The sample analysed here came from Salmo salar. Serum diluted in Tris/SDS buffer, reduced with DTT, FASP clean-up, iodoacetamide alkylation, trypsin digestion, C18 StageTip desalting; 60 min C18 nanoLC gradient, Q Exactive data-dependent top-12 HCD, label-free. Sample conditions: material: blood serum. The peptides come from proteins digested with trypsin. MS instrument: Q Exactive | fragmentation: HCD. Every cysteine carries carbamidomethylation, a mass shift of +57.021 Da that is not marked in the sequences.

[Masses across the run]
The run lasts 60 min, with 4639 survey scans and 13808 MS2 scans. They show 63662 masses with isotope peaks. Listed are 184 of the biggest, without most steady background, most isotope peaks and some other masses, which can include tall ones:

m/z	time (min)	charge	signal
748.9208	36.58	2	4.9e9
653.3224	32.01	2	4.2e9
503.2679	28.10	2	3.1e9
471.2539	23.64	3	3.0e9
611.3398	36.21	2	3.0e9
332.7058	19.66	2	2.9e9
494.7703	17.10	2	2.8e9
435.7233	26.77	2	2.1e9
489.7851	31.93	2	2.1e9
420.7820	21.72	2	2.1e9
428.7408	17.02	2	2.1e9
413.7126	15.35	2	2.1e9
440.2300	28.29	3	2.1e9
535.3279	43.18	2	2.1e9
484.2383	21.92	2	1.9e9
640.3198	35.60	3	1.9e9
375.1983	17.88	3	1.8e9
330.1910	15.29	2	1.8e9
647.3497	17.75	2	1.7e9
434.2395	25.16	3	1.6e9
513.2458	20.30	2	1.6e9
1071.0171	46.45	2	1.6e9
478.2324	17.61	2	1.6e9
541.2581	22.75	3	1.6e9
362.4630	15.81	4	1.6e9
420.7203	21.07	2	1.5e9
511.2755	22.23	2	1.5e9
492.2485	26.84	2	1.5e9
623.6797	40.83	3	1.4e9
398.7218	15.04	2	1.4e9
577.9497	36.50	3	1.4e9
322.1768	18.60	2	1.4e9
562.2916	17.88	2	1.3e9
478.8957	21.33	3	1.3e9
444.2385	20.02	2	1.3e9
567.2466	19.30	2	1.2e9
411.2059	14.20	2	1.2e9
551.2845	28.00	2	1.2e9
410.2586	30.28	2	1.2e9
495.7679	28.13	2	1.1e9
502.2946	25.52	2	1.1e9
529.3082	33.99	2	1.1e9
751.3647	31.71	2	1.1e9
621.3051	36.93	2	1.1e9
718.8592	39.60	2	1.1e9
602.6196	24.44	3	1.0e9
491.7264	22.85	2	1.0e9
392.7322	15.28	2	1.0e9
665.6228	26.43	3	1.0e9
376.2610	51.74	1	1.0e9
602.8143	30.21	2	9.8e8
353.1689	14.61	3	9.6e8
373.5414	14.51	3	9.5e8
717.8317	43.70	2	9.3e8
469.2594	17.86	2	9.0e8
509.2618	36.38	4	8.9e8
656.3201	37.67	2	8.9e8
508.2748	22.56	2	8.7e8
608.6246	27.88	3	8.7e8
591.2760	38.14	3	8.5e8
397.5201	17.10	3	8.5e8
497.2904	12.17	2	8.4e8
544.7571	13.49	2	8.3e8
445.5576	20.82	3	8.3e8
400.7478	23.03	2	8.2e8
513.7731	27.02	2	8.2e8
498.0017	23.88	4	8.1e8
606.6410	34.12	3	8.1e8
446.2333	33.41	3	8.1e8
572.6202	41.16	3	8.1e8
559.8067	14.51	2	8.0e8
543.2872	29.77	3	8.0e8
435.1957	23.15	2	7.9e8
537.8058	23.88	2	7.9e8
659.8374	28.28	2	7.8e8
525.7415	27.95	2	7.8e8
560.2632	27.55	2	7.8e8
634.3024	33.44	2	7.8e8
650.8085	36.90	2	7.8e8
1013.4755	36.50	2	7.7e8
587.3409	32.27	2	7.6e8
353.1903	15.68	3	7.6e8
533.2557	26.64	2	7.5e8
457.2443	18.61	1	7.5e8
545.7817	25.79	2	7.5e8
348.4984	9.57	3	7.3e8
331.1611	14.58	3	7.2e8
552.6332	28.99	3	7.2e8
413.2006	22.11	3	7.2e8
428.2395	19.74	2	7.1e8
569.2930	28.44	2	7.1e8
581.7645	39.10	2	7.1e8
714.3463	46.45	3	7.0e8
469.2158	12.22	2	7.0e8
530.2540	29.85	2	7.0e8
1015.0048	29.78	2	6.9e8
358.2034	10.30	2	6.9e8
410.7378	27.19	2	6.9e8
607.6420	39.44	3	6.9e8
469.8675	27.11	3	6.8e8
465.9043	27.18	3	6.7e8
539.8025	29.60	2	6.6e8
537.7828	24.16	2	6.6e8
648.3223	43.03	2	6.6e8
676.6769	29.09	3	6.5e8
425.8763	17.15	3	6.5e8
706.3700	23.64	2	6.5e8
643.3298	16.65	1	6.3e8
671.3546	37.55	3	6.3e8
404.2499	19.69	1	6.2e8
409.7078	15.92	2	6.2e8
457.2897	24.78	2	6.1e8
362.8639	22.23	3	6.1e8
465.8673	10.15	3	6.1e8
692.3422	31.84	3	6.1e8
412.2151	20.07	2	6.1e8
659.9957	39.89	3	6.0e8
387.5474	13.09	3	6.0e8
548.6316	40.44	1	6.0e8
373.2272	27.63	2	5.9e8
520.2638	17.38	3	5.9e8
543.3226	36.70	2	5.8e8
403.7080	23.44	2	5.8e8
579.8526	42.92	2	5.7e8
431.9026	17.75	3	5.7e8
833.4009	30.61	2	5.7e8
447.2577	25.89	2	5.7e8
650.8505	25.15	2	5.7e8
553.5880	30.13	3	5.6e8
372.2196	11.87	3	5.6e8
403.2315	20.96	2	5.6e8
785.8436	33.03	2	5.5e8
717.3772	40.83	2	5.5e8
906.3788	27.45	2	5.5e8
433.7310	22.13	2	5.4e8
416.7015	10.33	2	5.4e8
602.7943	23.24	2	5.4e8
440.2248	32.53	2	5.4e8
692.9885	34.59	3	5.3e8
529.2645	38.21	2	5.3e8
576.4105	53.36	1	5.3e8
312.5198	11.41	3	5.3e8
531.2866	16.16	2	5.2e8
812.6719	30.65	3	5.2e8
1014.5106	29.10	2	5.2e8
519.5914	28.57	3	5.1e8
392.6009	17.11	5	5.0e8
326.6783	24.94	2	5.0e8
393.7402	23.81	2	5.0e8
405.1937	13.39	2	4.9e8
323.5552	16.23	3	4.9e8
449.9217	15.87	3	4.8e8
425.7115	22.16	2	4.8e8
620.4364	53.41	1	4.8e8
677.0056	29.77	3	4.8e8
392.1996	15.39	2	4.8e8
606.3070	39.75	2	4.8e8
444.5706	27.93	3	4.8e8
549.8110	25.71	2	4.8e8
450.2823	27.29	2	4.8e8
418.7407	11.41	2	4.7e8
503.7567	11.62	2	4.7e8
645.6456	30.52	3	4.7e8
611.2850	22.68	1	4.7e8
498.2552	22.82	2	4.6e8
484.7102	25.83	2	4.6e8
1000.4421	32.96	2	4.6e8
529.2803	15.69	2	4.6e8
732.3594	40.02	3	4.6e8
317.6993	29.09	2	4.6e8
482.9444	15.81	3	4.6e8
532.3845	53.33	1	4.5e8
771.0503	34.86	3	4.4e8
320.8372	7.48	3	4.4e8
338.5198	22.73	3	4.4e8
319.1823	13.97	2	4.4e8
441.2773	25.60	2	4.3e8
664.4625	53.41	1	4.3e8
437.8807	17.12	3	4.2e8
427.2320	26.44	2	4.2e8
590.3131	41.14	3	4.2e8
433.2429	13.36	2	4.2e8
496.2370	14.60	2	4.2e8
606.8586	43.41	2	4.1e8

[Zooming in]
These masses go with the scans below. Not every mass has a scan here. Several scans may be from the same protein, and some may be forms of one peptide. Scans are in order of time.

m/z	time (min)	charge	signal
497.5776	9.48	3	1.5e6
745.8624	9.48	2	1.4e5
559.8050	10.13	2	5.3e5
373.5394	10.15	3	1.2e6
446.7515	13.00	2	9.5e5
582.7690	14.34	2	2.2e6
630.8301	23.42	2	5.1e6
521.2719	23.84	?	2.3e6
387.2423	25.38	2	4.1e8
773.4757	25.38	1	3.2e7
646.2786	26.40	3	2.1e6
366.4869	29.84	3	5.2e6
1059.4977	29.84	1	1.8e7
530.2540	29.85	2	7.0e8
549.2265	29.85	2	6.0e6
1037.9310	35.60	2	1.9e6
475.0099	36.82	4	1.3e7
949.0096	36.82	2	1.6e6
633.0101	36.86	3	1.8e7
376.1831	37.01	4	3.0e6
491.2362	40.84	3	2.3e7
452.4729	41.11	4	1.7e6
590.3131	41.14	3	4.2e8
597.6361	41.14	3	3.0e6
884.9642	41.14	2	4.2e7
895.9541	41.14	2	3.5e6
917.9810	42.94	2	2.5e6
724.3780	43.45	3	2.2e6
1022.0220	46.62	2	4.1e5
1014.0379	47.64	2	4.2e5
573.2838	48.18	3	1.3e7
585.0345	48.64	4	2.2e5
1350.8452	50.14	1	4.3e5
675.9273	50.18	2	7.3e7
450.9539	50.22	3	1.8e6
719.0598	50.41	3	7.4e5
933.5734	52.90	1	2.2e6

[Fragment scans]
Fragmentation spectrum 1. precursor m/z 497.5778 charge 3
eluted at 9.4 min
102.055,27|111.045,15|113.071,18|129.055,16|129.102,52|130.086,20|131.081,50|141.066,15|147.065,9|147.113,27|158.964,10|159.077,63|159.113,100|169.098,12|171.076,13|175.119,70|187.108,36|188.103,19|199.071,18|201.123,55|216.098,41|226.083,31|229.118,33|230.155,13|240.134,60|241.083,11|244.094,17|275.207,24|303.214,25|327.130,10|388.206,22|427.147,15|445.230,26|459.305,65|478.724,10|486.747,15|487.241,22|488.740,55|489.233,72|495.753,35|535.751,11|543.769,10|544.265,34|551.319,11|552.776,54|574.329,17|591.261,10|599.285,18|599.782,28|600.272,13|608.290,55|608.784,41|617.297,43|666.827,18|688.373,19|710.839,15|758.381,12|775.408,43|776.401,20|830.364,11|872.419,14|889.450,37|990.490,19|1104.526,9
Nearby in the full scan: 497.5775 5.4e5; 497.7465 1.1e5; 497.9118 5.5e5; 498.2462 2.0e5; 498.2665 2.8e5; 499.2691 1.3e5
Assignments: y(1) +R 175.119, y(2) +K 303.214, y(4) +GV 459.305, y(4)^2 230.155, y(5) +D 574.329, y(6) +N 688.373, y(7) +S 775.408, y(7)^2 388.206, y(8) +N 889.450, y(8)^2 445.230, y(9) +T 990.490, y(9)^2 495.753, y(10) +N 1104.526, y(10)^2 552.776, y(11)^2 +E 617.297, y(12)^2 +V 666.827, b(2) +AS 159.077, y(7)-17 758.381, y(8)-17 872.419, y(9)-18^2 486.747, y(9)-17^2 487.241, y(10)-18^2 543.769, y(10)-17^2 544.265, y(11)-18^2 608.290, y(11)-17^2 608.784, b(2)-18 141.066, b(3)-18 240.134, a(2) 131.081, int(SV-28) 159.113, int(SV-18) 169.098, int(SV) 187.108, int(NT-28) 188.103, int(VE-28) 201.123, int(NT) 216.098, int(EN-18) 226.083, int(VE) 229.118, int(EN) 244.094, imm E 102.055
First choice: ASVENTNSNDGVKR (prob. 99%)

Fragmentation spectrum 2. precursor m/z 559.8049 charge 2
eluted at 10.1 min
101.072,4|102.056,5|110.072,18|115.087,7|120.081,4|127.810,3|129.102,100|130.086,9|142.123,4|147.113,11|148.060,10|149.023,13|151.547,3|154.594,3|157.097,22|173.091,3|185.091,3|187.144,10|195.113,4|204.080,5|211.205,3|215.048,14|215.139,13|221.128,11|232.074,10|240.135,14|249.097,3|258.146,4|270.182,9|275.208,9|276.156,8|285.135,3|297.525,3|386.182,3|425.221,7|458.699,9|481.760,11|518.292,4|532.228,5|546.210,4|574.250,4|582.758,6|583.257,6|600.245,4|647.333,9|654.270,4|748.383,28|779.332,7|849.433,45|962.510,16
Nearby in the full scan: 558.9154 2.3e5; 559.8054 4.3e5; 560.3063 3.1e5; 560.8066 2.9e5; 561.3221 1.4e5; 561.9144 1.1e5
Assignments: y(1) +K 147.113, y(2) +K 275.208, y(4) +NE 518.292, y(5) +E 647.333, y(6) +T 748.383, y(7) +T 849.433, y(7)^2 425.221, y(8) +I 962.510, y(8)^2 481.760, b(2) +GV 157.097, b(3) +I 270.182, y(1)-17 130.086, a(2) 129.102, int(IT-28) 187.144, int(IT) 215.139, int(EK-18) 240.135, int(EK) 258.146, imm E 102.056
First choice: GVITTENEKK (prob. 99%)

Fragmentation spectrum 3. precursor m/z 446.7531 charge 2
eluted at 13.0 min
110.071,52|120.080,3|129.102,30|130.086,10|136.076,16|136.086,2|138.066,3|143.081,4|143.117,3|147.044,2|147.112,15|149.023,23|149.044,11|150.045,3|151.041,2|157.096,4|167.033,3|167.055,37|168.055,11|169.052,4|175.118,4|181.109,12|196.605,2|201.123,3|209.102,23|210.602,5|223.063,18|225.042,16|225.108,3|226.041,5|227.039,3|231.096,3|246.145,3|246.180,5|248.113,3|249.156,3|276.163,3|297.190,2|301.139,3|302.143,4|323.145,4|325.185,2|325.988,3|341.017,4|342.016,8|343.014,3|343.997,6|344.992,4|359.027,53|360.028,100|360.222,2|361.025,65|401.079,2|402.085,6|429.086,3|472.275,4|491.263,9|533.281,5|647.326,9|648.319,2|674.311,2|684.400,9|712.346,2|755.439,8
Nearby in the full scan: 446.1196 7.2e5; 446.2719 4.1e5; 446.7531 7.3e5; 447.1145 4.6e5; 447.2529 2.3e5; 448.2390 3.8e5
Assignments: y(1) +K 147.112, y(2) +V 246.180, y(3) +N 360.222, y(7) 684.400, y(8) +A 755.439, b(2) +HA 209.102, b(4) +GG 323.145, b(5)^2 +P 210.602, b(6) +L 533.281, b(7) +N 647.326, y(1)-18 129.102, y(1)-17 130.086, b(3)-18 248.113, a(2) 181.109, int(PLN) 325.185, imm H 110.071
First choice: HAGGPLNVK (prob. 99%)

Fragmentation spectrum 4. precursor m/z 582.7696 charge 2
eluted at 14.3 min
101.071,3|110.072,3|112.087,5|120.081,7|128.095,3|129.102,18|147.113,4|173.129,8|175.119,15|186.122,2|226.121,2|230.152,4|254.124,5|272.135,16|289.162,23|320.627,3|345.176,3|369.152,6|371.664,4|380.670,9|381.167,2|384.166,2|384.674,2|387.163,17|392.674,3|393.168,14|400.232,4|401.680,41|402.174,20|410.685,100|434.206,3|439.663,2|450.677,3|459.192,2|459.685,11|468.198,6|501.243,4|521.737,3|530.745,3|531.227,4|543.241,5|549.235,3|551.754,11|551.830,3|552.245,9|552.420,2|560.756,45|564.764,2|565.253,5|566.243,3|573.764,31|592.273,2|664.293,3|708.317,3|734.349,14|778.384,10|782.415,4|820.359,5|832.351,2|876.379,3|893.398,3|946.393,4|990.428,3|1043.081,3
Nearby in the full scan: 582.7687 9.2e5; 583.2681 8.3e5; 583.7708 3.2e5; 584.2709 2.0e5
Assignments: no ion series assigned
First choice: no confident match

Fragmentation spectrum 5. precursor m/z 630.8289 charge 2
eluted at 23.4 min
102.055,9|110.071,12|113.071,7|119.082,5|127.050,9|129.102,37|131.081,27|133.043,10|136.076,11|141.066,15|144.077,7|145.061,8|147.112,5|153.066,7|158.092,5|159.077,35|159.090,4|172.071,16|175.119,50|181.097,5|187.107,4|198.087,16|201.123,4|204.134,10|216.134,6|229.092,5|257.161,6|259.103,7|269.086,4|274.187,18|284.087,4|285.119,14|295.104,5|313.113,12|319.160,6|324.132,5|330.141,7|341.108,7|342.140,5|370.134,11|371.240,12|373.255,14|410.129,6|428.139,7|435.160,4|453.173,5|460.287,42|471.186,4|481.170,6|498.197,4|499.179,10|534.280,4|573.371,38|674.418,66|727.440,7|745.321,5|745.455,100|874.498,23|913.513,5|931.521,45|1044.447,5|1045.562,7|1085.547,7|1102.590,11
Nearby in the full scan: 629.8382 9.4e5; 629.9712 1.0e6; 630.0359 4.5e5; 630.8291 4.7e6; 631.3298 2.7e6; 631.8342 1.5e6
Assignments: y(1) +R 175.119, y(2) +V 274.187, y(3) +V 373.255, y(4) +S 460.287, y(5) +L 573.371, y(6) +T 674.418, y(7) +A 745.455, y(8) +E 874.498, y(9) +G 931.521, y(10) +N 1045.562, y(11) +G 1102.590, b(2) +AS 159.077, b(4) +GN 330.141, y(1)-17 158.092, y(2)-17 257.161, y(7)-18 727.440, y(9)-18 913.513, y(11)-17 1085.547, b(2)-18 141.066, b(3)-18 198.087, b(4)-17 313.113, b(5)-17 370.134, b(6)-18 498.197, b(6)-17 499.179, a(2) 131.081, int(SG-18) 127.050, int(GN-28) 144.077, int(SG) 145.061, int(GN) 172.071, int(SV) 187.107, int(LS) 201.123, int(GNG) 229.092, int(SGN) 259.103, imm E 102.055
First choice: ASGNGEATLSVVR (prob. 99%)

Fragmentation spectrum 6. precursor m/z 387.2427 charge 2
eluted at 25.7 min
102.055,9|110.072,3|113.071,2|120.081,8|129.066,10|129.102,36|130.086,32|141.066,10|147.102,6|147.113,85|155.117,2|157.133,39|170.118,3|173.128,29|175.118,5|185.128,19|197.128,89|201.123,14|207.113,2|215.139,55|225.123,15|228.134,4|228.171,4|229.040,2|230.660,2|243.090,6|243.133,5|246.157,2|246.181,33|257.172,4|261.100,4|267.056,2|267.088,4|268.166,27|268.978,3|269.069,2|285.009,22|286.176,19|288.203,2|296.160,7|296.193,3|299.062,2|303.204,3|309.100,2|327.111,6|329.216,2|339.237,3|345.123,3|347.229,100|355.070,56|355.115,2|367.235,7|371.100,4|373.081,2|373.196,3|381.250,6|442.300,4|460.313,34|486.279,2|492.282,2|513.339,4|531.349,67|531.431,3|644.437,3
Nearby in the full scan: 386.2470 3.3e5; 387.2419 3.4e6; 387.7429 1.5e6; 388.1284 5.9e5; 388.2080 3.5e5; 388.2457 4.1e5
Assignments: y(1) +K 147.113, y(2) +V 246.181, y(3) +T 347.229, y(4) +I 460.313, y(4)^2 230.660, y(5) +A 531.349, y(6) +L 644.437, b(2) +EL 243.133, y(1)-18 129.102, y(1)-17 130.086, y(2)-18 228.171, y(3)-18 329.216, y(4)-18 442.300, y(5)-18 513.339, y(5)-18^2 257.172, b(2)-18 225.123, b(3)-18 296.160, a(1) 102.055, a(2) 215.139, a(3) 286.176, int(LA-28) 157.133, int(TV-28) 173.128, int(LA) 185.128, int(TV) 201.123
First choice: ELAITVK (prob. 99%)

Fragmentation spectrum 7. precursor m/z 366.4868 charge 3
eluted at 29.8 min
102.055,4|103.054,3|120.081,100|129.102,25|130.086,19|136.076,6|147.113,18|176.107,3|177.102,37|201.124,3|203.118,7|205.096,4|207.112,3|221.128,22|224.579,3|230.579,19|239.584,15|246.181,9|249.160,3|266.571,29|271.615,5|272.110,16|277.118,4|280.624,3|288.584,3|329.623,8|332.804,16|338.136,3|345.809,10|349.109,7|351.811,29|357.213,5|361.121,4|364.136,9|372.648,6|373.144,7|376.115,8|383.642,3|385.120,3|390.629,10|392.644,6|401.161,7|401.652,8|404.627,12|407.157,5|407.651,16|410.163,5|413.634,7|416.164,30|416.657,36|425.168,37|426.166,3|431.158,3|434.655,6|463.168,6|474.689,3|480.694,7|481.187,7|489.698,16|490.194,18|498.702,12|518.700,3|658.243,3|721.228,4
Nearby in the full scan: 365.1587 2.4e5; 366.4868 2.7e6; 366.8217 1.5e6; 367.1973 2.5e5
Assignments: y(1) +K 147.113, y(2) +V 246.181, y(5)^2 +D(ca)FE 338.136, y(7)^2 +SS 425.168, y(8)^2 +F 498.702, y(8)^3 332.804, y(1)-18 129.102, y(1)-17 130.086, y(3)-18 357.213, y(5)-17 658.243, y(5)-17^2 329.623, y(6)-18^2 372.648, y(7)-18^2 416.164, y(7)-17^2 416.657, y(8)-18^2 489.698, y(8)-17^2 490.194, a(2) 221.128, int(FE) 277.118, imm E 102.055, imm F 120.081
First choice: TFSSDFEVK and a calcium ion in place of two protons (+37.947 Da), position not fixed by the fragments (prob. 90%)

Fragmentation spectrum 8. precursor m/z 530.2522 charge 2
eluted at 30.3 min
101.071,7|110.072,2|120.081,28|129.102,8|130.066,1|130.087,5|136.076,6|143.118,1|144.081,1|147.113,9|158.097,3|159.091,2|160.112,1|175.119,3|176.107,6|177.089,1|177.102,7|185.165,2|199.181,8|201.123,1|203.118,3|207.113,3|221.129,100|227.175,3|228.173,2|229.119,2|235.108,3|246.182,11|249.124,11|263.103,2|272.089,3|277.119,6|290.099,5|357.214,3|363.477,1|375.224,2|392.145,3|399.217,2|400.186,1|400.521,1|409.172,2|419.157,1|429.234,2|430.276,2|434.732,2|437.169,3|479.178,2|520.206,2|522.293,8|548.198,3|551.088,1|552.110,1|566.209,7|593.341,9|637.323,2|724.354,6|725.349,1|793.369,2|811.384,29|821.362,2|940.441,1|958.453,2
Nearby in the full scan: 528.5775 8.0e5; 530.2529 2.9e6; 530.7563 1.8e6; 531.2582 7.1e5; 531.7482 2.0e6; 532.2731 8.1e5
Assignments: y(1) +K 147.113, y(2) +V 246.182, y(3) +E 375.224, y(4) +F 522.293, y(5) +D 637.323, y(6) +S 724.354, y(7) +S 811.384, y(8) +F 958.453, b(2) +TF 249.124, y(1)-18 129.102, y(1)-17 130.087, y(2)-18 228.173, y(3)-18 357.214, y(7)-18 793.369, y(8)-18 940.441, b(5)-18 520.206, a(2) 221.129, int(EV-28) 201.123, int(FS-28) 207.113, int(EV) 229.119, int(FS) 235.108, int(DF) 263.103, int(SSD-18) 272.089, int(FE) 277.119, int(SSD) 290.099, int(DFE) 392.145, int(FSSD) 437.169, int(SDFE) 479.178, imm F 120.081
First choice: TFSSDFEVK (prob. 99%)

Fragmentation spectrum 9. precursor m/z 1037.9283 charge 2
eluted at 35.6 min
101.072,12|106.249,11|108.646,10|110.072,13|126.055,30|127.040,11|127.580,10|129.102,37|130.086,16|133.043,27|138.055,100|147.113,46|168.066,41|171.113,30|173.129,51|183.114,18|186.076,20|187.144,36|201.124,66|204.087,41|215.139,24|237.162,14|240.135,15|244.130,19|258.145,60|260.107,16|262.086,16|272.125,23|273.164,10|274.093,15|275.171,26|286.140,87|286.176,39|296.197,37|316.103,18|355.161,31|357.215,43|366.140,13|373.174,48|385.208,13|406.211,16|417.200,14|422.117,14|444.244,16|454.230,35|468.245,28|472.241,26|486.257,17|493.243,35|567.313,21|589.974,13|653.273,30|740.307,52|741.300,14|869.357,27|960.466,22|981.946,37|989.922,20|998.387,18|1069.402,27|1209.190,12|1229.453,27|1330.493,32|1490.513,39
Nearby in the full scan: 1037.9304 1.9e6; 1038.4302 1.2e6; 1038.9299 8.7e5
Assignments: y(1) +K 147.113, y(2) +Q 275.171, y(3) +M 406.211, y(4) +S 493.243, y(5) +C 653.273, y(6) +S 740.307, y(7) +E 869.357, y(8) +E 998.387, y(10) +CA 1229.453, y(11) +T 1330.493, y(12) +C 1490.513, b(2) +LS 201.124, b(5) +LGD 486.257, y(1)-18 129.102, y(1)-17 130.086, y(2)-17 258.145, b(2)-18 183.114, b(3)-18 296.197, b(5)-18 468.245, b(6)-18 567.313, a(2) 173.129, int(GDV) 272.125, int(LGD) 286.140, int(SLGD) 373.174, int(LGDV) 385.208, int(CTC) 422.117, imm Q 101.072, imm C(cam) 133.043
First choice: LSLGDVCTCAEESCSMQK (prob. 99%)

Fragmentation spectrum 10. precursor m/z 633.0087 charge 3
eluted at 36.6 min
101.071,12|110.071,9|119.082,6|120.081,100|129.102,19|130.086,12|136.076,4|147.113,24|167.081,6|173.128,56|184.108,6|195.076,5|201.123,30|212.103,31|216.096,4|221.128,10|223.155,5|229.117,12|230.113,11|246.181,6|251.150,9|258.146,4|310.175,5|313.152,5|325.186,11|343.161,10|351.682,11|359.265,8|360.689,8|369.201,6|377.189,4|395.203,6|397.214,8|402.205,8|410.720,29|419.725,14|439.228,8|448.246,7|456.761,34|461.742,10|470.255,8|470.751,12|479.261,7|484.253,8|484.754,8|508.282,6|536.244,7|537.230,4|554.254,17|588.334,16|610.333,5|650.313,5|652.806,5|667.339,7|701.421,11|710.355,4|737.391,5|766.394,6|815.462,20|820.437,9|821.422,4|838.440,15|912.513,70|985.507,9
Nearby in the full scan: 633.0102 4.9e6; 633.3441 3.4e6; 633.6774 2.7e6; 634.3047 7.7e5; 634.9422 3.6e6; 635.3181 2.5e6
Assignments: y(1) +K 147.113, y(2) +V 246.181, y(3) +L 359.265, y(5) +ND 588.334, y(6) +I 701.421, y(7) +N 815.462, y(8) +P 912.513, y(8)^2 456.761, y(14)^2 820.437, b(2) +KE 258.146, b(3) +H 395.203, b(4) +I 508.282, b(6) +TQ 737.391, b(6)^2 369.201, b(7) +T 838.440, b(7)^2 419.725, b(8) +F 985.507, y(1)-18 129.102, y(1)-17 130.086, y(8)-17^2 448.246, b(3)-18 377.189, b(6)-17^2 360.689, b(7)-17 821.422, b(7)-18^2 410.720, b(8)-18^2 484.253, int(PN-28) 184.108, int(DL-28) 201.123, int(PN) 212.103, int(HI-28) 223.155, int(DL) 229.117, int(TQ) 230.113, int(HI) 251.150, int(PNI) 325.186, int(IND) 343.161, int(PNIN) 439.228, int(PNIND) 554.254, int(PNINDL) 667.339, imm Q 101.071, imm H 110.071, imm F 120.081, b(8)-18^2 iso1 484.754
First choice: KEHITQTFPNINDLVK (prob. 99%)

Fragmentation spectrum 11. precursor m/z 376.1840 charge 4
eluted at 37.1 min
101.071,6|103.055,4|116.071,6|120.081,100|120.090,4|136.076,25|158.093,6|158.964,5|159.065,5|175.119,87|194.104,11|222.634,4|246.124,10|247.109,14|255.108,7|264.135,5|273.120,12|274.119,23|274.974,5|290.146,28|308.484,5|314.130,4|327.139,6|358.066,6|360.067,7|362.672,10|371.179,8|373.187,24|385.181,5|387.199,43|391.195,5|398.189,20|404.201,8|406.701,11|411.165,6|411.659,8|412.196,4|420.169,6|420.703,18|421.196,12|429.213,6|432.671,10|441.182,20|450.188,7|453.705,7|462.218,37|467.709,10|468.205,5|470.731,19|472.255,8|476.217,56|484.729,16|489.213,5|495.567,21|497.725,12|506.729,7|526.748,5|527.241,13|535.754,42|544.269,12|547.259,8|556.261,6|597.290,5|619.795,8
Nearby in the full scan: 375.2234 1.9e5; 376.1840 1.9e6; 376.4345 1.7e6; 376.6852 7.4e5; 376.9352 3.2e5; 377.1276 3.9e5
Assignments: no ion series assigned
First choice: none found

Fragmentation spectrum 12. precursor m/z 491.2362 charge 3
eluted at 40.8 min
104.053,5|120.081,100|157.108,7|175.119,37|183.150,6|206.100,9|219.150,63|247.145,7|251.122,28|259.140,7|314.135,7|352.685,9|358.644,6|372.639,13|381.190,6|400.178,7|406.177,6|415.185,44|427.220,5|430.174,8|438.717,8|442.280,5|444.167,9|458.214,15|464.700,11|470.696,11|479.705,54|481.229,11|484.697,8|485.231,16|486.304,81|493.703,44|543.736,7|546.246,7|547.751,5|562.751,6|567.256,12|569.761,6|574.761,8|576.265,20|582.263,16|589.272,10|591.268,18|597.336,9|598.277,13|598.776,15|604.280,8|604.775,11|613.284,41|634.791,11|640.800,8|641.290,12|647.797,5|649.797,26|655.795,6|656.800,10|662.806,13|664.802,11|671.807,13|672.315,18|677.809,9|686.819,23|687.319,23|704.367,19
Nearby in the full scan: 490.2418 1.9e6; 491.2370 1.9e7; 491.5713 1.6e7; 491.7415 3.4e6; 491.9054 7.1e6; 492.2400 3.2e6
Assignments: y(1) +R 175.119, y(4) +PLT 486.304, y(10)^2 569.761, y(11)^2 +S 613.284, y(12)^2 +F 686.819, y(12)^3 458.214, b(2) +VF 247.145, y(1)-18 157.108, y(2)-17 259.140, y(11)-18^2 604.280, y(11)-17^2 604.775, y(12)-18^2 677.809, a(2) 219.150, parent-18^3 485.231, imm M 104.053, imm F 120.081, y(12)^2 iso1 687.319
First choice: VFSMSPGLEPLTR + a calcium ion in place of two protons (+37.947 Da) (site open) (prob. 35%)

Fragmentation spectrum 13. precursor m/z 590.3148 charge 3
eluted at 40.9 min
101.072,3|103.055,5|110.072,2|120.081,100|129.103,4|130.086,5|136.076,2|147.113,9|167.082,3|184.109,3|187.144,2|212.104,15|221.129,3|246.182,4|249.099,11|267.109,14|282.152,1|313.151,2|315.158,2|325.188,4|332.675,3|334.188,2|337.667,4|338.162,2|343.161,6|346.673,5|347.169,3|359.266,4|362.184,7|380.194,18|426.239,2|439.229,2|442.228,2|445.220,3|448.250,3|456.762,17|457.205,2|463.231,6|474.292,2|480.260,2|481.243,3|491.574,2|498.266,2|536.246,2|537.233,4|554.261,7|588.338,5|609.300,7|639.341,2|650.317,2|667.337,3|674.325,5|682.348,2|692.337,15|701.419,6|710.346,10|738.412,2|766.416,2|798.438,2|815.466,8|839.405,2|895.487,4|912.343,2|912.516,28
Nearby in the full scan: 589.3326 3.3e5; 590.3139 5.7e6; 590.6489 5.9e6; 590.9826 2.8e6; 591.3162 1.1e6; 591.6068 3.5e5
Against scan 10, the neutral mass is about 128.08 Da lighter. Recurring here: scan 10's y(1), y(2), y(3), y(5), y(6), y(7), y(8) and y(8)^2. Moved by the same mass: scan 10's b(4) to 380.194 (b(3) here), b(6) to 609.300 (b(5) here), b(7) to 710.346 (b(6) here).
Assignments: y(1) +K 147.113, y(2) +V 246.182, y(3) +L 359.266, y(4) +D 474.292, y(5) +N 588.338, y(6) +I 701.419, y(7) +N 815.466, y(8) +P 912.516, y(8)^2 456.762, b(2) +EH 267.109, b(3) +I 380.194, b(4) +T 481.243, b(5) +Q 609.300, b(6) +T 710.346, y(1)-18 129.103, y(1)-17 130.086, y(7)-17 798.438, y(8)-17 895.487, y(8)-17^2 448.250, b(2)-18 249.099, b(3)-18 362.184, b(4)-18 463.231, b(6)-18 692.337, b(6)-18^2 346.673, b(7)-18 839.405, int(PN-28) 184.109, int(PN) 212.104, int(PNI) 325.188, int(IND) 343.161, int(PNIN) 439.229, int(NDLV) 442.228, int(NIND) 457.205, int(HITQ) 480.260, int(PNIND) 554.261, imm Q 101.072, imm H 110.072, imm F 120.081
First choice: EHITQTFPNINDLVK (prob. 99%)

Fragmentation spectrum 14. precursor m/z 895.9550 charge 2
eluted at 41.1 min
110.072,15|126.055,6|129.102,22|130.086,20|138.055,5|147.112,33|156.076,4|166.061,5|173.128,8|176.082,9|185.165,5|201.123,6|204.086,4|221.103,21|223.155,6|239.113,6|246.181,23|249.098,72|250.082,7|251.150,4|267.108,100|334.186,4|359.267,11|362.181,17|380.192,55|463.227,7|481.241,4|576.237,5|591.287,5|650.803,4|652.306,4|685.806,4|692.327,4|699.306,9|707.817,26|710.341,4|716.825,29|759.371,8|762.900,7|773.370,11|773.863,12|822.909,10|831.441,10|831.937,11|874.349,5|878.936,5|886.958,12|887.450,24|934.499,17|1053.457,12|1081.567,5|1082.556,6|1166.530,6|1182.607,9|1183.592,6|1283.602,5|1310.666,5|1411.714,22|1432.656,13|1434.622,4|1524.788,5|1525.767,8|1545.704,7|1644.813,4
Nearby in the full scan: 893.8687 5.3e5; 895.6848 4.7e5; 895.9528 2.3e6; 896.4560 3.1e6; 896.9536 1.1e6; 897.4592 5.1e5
Relative to scan 13, this peptide measures about 21.97 Da heavier. Recurring here: that scan's b(2), b(3), b(4), b(6), y(1), y(2) and y(3). Moved by the same mass: that scan's y(8) to 934.499.
Assignments: y(1) +K 147.112, y(2) +V 246.181, y(3) +L 359.267, y(8) 934.499, y(9) +F 1081.567, y(10) +T 1182.607, y(11) +Q 1310.666, y(12) +T 1411.714, y(13) +I 1524.788, y(13)^2 762.900, y(14)^2 +H 831.441, b(2) +EH 267.108, b(3) +I 380.192, b(4) +T 481.241, b(6) +QT 710.341, b(12) 1432.656, b(12)^2 716.825, b(13) +L 1545.704, b(13)^2 773.370, b(14) +V 1644.813, b(14)^2 822.909, y(1)-18 129.102, y(1)-17 130.086, b(2)-18 249.098, b(3)-18 362.181, b(4)-18 463.227, b(5)-18 591.287, b(6)-18 692.327, b(12)-18^2 707.817, a(2) 239.113, parent-18^2 886.958, parent-17^2 887.450, int(HI-28) 223.155, int(HI) 251.150, int(PNIND(na)) 576.237, imm H 110.072, y(14)^2 iso1 831.937
First choice: EHITQTFPNINDLVK + a sodium ion in place of a proton (+21.982 Da) (site open) (prob. 90%)

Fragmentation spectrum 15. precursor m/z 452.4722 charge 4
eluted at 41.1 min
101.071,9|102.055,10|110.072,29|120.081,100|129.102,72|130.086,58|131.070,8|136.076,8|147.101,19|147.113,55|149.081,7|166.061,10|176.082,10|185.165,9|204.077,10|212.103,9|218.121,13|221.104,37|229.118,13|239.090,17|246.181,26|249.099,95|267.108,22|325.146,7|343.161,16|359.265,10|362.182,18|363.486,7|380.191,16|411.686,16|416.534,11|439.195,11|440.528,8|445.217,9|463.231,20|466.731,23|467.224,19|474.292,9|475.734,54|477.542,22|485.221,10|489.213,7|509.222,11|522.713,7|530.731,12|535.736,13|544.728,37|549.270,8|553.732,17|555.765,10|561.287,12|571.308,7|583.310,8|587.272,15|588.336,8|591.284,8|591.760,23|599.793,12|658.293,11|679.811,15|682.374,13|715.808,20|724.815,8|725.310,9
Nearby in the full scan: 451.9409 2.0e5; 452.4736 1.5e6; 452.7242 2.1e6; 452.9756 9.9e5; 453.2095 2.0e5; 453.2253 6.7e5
Assignments: no ion series assigned
First choice: unassigned

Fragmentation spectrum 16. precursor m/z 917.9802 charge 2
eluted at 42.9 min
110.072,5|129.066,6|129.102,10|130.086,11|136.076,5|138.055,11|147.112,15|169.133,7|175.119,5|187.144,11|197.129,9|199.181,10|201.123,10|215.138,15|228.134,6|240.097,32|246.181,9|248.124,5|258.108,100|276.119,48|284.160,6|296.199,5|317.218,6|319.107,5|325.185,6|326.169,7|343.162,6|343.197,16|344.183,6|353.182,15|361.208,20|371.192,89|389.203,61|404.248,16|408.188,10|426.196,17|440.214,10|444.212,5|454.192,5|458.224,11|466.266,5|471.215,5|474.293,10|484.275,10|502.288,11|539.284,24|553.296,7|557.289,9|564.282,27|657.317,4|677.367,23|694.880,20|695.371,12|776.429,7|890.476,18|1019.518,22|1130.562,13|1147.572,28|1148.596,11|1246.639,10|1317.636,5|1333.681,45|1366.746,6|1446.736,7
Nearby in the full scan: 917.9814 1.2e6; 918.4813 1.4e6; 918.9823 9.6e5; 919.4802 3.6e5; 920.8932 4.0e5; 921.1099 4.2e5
Assignments: y(1) +K 147.112, y(2) +V 246.181, y(3) +A 317.218, y(4) +S 404.248, y(5) +C 564.282, y(6) +L 677.367, y(7) +V 776.429, y(8) +N 890.476, y(9) +E 1019.518, y(10) +Q 1147.572, y(11) +V 1246.639, y(12) +S 1333.681, y(13) +I 1446.736, b(3) +SST 276.119, b(4) +L 389.203, b(5) +I 502.288, y(1)-18 129.102, y(1)-17 130.086, y(10)-17 1130.562, b(3)-18 258.108, b(4)-18 371.192, b(5)-18 484.275, a(3) 248.124, a(4) 361.208, a(5) 474.293, int(TL-28) 187.144, int(TL-18) 197.129, int(IS) 201.123, int(TL) 215.138, int(VQ) 228.134, int(CSA) 319.107, int(ENV) 343.162, int(SVQE) 444.212
First choice: SSTLISVQENVLCSAVK (prob. 99%)

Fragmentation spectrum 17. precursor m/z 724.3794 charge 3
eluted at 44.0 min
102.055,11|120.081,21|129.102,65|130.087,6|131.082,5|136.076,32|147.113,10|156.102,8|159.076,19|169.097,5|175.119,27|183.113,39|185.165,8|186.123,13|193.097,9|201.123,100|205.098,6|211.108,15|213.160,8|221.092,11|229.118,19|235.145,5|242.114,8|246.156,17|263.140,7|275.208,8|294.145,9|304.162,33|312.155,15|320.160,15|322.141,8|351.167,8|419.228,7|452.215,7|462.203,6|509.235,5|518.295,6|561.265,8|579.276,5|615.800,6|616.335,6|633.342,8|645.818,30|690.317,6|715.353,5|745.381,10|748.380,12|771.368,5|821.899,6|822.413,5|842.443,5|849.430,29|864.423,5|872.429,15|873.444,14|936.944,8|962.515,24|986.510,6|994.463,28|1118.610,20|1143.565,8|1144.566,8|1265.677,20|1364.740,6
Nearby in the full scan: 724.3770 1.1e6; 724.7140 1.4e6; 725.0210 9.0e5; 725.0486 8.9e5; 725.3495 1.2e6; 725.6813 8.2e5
Compared with scan 2, the neutral mass is about 1052.52 Da heavier. Shared peaks include that scan's y(1), y(2), y(4), y(6), y(7) and y(8).
Assignments: y(1) +K 147.113, y(2) +K 275.208, y(4) +NE 518.295, y(6) +TE 748.380, y(7) +T 849.430, y(8) +I 962.515, y(10) +GV 1118.610, y(11) +F 1265.677, y(11)^2 633.342, y(12) +V 1364.740, y(15)^2 +GYV 842.443, b(2) +EV 229.118, y(1)-18 129.102, y(1)-17 130.087, b(2)-18 211.108, b(3)-18 312.155, b(7)-18 690.317, a(1) 102.055, a(2) 201.123, int(TG-28) 131.082, int(TG) 159.076, int(VI-28) 185.165, int(GY-28) 193.097, int(FG) 205.098, int(VI) 213.160, int(GY) 221.092, int(YV-28) 235.145, int(YV) 263.140, int(GYV) 320.160, int(TGY) 322.141, int(GYVV) 419.228, imm F 120.081, imm Y 136.076
First choice: EVTGTGYVVFGVITTENEKK (prob. 99%)

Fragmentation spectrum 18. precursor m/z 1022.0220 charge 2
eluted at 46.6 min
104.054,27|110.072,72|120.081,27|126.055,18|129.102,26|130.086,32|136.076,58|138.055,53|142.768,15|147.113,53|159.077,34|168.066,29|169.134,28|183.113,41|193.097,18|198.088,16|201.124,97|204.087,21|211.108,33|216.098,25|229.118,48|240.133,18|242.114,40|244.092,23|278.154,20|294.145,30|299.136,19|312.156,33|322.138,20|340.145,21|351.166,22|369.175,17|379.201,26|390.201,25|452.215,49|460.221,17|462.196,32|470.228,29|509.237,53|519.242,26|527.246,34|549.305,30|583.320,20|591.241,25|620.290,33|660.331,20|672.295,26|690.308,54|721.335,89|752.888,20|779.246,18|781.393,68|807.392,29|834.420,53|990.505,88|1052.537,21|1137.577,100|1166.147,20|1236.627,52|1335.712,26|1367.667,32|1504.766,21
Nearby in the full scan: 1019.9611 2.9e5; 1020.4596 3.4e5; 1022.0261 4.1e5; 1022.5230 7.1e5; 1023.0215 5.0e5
Relative to scan 17, this peptide measures about 128.09 Da lighter. Recurring here: that scan's b(2) and y(1). Moved by the same mass: that scan's y(4) to 390.201 (y(3) here), y(6) to 620.290 (y(5) here), y(7) to 721.335 (y(6) here), y(8) to 834.420 (y(7) here), y(10) to 990.505 (y(9) here).
Assignments: y(1) +K 147.113, y(3) +NE 390.201, y(4) +E 519.242, y(5) +T 620.290, y(6) +T 721.335, y(7) +I 834.420, y(9) +GV 990.505, y(10) +F 1137.577, y(11) +V 1236.627, y(12) +V 1335.712, b(2) +EV 229.118, b(8) 807.392, y(1)-18 129.102, y(1)-17 130.086, b(2)-18 211.108, b(3)-18 312.156, b(4)-18 369.175, b(5)-18 470.228, b(6)-18 527.246, b(7)-18 690.308, a(2) 201.124, int(TG) 159.077, int(GTG-18) 198.088, int(GTG) 216.098, int(EN) 244.092, int(TGY) 322.138, imm F 120.081, imm Y 136.076
First choice: EVTGTGYVVFGVITTENEK (prob. 99%)

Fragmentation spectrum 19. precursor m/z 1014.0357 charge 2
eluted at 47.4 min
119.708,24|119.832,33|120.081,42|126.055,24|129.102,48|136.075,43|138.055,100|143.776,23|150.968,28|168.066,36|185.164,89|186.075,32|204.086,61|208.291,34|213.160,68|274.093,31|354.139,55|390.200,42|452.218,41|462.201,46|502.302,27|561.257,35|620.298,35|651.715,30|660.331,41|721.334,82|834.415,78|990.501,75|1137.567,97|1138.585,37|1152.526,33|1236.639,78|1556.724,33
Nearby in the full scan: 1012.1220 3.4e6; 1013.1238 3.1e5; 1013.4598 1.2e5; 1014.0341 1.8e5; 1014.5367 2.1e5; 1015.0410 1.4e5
Assignments: y(3) +NEK 390.200, y(5) +TE 620.298, y(6) +T 721.334, y(7) +I 834.415, y(9) +GV 990.501, y(10) +F 1137.567, y(11) +V 1236.639, b(2) +IV 213.160, y(1)-18 129.102, a(2) 185.164, imm F 120.081, imm Y 136.075
First choice: IVTGTGYVVFGVITTENEK (prob. 90%)

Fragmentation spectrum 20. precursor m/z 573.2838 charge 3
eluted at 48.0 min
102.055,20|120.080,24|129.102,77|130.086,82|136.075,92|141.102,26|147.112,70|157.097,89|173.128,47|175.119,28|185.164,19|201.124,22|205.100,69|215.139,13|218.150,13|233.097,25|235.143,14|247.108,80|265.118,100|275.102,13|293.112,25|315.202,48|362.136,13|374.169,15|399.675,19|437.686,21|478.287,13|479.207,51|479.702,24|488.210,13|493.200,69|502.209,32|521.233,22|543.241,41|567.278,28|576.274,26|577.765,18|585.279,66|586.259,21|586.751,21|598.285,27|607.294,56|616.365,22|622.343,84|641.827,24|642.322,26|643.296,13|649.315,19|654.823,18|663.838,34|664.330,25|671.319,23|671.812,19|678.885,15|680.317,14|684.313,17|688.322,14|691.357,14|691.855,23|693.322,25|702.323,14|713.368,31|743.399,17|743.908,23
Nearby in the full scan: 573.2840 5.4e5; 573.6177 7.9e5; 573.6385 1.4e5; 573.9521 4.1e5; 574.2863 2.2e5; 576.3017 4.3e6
Assignments: y(1) +K 147.112, y(2) +A 218.150, y(3) +P 315.202, y(6) +SLT 616.365, y(11)^2 607.294, y(12)^2 +L 663.838, y(13)^2 +V 713.368, b(2) +EY 293.112, y(1)-18 129.102, y(1)-17 130.086, y(2)-17 201.124, y(11)-18^2 598.285, y(12)-18^2 654.823, b(2)-18 275.102, b(3)-18 374.169, a(1) 102.055, a(2) 265.118, parent-18^3 567.278, imm F 120.080, imm Y 136.075
First choice: EYVLPSFEVSLTPAK, carrying a calcium ion in place of two protons (+37.947 Da) at an undetermined site (prob. 90%)

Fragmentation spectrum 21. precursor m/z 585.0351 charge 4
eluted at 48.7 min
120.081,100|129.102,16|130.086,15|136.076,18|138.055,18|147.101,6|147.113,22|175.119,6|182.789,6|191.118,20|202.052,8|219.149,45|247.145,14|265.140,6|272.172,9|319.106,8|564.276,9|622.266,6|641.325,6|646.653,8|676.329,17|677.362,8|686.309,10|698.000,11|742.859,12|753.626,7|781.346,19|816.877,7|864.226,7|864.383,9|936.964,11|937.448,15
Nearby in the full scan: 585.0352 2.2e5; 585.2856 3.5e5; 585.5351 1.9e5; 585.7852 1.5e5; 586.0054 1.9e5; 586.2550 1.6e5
Assignments: y(1) +K 147.113, y(5) 564.276, y(6) +L 677.362, y(12)^2 686.309, y(13)^2 +I 742.859, y(17)^2 936.964, b(2) +VF 247.145, y(1)-18 129.102, y(1)-17 130.086, b(7)-64 676.329, a(2) 219.149, int(CSA) 319.106, imm F 120.081
First choice: VFAM(ox)SSTLISVQENVLCSAVK and a potassium ion in place of a proton (+37.956 Da), position not fixed by the fragments (prob. 40%)

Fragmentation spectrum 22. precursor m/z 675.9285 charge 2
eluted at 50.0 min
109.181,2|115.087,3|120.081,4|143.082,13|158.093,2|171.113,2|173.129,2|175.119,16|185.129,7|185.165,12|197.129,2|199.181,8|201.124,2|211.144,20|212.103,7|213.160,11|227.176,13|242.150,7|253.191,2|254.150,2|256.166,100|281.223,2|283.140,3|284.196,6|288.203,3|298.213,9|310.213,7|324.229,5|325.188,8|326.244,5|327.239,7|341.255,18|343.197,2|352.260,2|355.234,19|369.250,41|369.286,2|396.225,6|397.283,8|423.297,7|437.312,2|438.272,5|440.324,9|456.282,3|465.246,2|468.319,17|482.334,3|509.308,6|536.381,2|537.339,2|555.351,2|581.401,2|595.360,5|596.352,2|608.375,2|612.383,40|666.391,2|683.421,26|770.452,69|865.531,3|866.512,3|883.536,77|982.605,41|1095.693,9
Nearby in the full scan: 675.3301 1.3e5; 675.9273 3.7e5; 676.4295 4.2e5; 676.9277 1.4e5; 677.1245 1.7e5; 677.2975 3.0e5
Assignments: y(1) +R 175.119, y(2) +L 288.203, y(5) +PNL 612.383, y(6) +A 683.421, y(7) +S 770.452, y(8) +L 883.536, y(9) +V 982.605, y(10) +L 1095.693, b(2) +AA 143.082, b(3) +L 256.166, b(4) +L 369.250, b(5) +V 468.319, b(6) +L 581.401, y(1)-17 158.093, y(5)-17 595.360, y(6)-17 666.391, y(8)-18 865.531, y(8)-17 866.512, a(2) 115.087, a(4) 341.255, a(5) 440.324, int(LS-28) 173.129, int(AL) 185.129, int(LV-28) 185.165, int(LL-28) 199.181, int(LS) 201.124, int(PN) 212.103, int(LV) 213.160, int(LL) 227.176, int(APN) 283.140, int(ALL) 298.213, int(PNL) 325.188, int(LLV) 326.244, int(APNL) 396.225, int(ALLV) 397.283, int(PNLL) 438.272
First choice: AALLVLSAPNLLR (prob. 99%)

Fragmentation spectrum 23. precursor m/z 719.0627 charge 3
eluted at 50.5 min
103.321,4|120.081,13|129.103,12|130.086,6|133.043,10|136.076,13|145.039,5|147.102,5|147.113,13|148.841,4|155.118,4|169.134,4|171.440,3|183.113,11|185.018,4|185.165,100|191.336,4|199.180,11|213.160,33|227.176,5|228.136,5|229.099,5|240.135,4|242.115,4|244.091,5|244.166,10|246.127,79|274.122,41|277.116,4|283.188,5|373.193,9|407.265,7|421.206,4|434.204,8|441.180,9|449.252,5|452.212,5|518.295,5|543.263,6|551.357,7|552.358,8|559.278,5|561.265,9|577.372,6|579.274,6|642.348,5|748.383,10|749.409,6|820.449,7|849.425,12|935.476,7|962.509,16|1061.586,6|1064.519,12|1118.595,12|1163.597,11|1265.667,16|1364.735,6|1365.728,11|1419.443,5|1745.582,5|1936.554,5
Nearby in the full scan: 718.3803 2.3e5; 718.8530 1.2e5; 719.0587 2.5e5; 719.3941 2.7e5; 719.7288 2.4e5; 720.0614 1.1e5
Compared with scan 19, the neutral mass is about 128.11 Da heavier. Shared peaks include that scan's b(2). Shifted by that mass: that scan's y(6) to 849.425 (y(7) here), y(7) to 962.509 (y(8) here), y(9) to 1118.595 (y(10) here), y(10) to 1265.667 (y(11) here), y(11) to 1364.735 (y(12) here).
Assignments: y(1) +K 147.113, y(4) +NEK 518.295, y(6) +TE 748.383, y(7) +T 849.425, y(8) +I 962.509, y(9) +V 1061.586, y(10) +G 1118.595, y(11) +F 1265.667, y(12) +V 1364.735, b(2) +IV 213.160, y(1)-18 129.103, y(1)-17 130.086, a(2) 185.165, int(TGYV) 421.206, imm F 120.081, imm Y 136.076
First choice: IVTGTGYVVFGVITTENEKK (prob. 99%)

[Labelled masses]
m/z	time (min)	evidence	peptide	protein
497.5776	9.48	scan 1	ASVENTNSNDGVKR	a variant or close relative of Complement C3 (A0A1S3QRL5)
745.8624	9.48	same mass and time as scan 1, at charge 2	ASVENTNSNDGVKR	a variant or close relative of Complement C3 (A0A1S3QRL5)
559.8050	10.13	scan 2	GVITTENEKK	Complement C3 (A0A1S3QRL5)
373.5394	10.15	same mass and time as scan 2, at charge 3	GVITTENEKK	Complement C3 (A0A1S3QRL5)
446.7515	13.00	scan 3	HAGGPLNVK	Complement C3 (A0A1S3QRL5)
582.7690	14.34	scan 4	unlabelled	-
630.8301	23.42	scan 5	ASGNGEATLSVVR	a variant or close relative of Complement C3 (A0A1S3QRL5)
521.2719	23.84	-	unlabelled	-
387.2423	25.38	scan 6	ELAITVK	Complement C3 (A0A1S3QRL5)
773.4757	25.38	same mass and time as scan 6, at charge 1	ELAITVK	Complement C3 (A0A1S3QRL5)
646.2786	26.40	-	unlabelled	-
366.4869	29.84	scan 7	TFSSDFEVK plus a calcium ion in place of two protons (+37.947 Da), site not determined	Complement C3 (A0A1S3QRL5)
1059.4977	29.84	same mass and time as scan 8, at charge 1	TFSSDFEVK	Complement C3 (A0A1S3QRL5)
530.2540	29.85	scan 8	TFSSDFEVK	Complement C3 (A0A1S3QRL5)
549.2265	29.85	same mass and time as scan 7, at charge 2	TFSSDFEVK, carrying a calcium ion in place of two protons (+37.947 Da) at an undetermined site	Complement C3 (A0A1S3QRL5)
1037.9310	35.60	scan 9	LSLGDVCTCAEESCSMQK	a variant or close relative of Complement C3 (A0A1S3QRL5)
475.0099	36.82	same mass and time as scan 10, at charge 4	KEHITQTFPNINDLVK	Complement C3 (A0A1S3QRL5)
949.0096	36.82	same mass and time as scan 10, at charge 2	KEHITQTFPNINDLVK	Complement C3 (A0A1S3QRL5)
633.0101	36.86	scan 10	KEHITQTFPNINDLVK	Complement C3 (A0A1S3QRL5)
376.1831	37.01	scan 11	unlabelled	-
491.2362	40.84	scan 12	VFSMSPGLEPLTR plus a calcium ion in place of two protons (+37.947 Da), site not determined (only a guess)	Complement C3 (A0A1S3QRL5), if the peptide is right
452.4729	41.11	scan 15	unlabelled	-
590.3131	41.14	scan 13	EHITQTFPNINDLVK	Complement C3 (A0A1S3QRL5)
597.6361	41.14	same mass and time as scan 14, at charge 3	EHITQTFPNINDLVK with a sodium ion in place of a proton (+21.982 Da) (unlocalised)	Complement C3 (A0A1S3QRL5)
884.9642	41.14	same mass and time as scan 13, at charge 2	EHITQTFPNINDLVK	Complement C3 (A0A1S3QRL5)
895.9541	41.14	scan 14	EHITQTFPNINDLVK plus a sodium ion in place of a proton (+21.982 Da), site not determined	Complement C3 (A0A1S3QRL5)
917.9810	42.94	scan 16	SSTLISVQENVLCSAVK	a variant or close relative of Complement C3 (A0A1S3QRL5)
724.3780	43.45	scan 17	EVTGTGYVVFGVITTENEKK	a variant or close relative of Complement C3 (A0A1S3QRL5)
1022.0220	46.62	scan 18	EVTGTGYVVFGVITTENEK	a variant or close relative of Complement C3 (A0A1S3QRL5)
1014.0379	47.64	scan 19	IVTGTGYVVFGVITTENEK	Complement C3 (A0A1S3QRL5)
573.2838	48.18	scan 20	EYVLPSFEVSLTPAK with a calcium ion in place of two protons (+37.947 Da) (unlocalised)	Complement C3 (A0A1S3QRL5)
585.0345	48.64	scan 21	VFAM(ox)SSTLISVQENVLCSAVK with a potassium ion in place of a proton (+37.956 Da) (unlocalised) (only a guess)	a variant or close relative of Complement C3 (A0A1S3QRL5), if the peptide is right
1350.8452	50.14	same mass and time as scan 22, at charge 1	AALLVLSAPNLLR	Complement C3 (A0A1S3QRL5)
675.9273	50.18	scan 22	AALLVLSAPNLLR	Complement C3 (A0A1S3QRL5)
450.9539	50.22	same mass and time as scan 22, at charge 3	AALLVLSAPNLLR	Complement C3 (A0A1S3QRL5)
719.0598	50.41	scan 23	IVTGTGYVVFGVITTENEKK	Complement C3 (A0A1S3QRL5)
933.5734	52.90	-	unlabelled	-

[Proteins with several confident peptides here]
- Scans 1, 2, 3, 5, 6, 7, 8, 9, 10, 13, 14, 16, 17, 18, 19, 20, 22 and 23: 16 peptides of Complement C3 (LOC106595495, A0A1S3QRL5) or of its close relatives. Scans 12 and 21 may belong here too.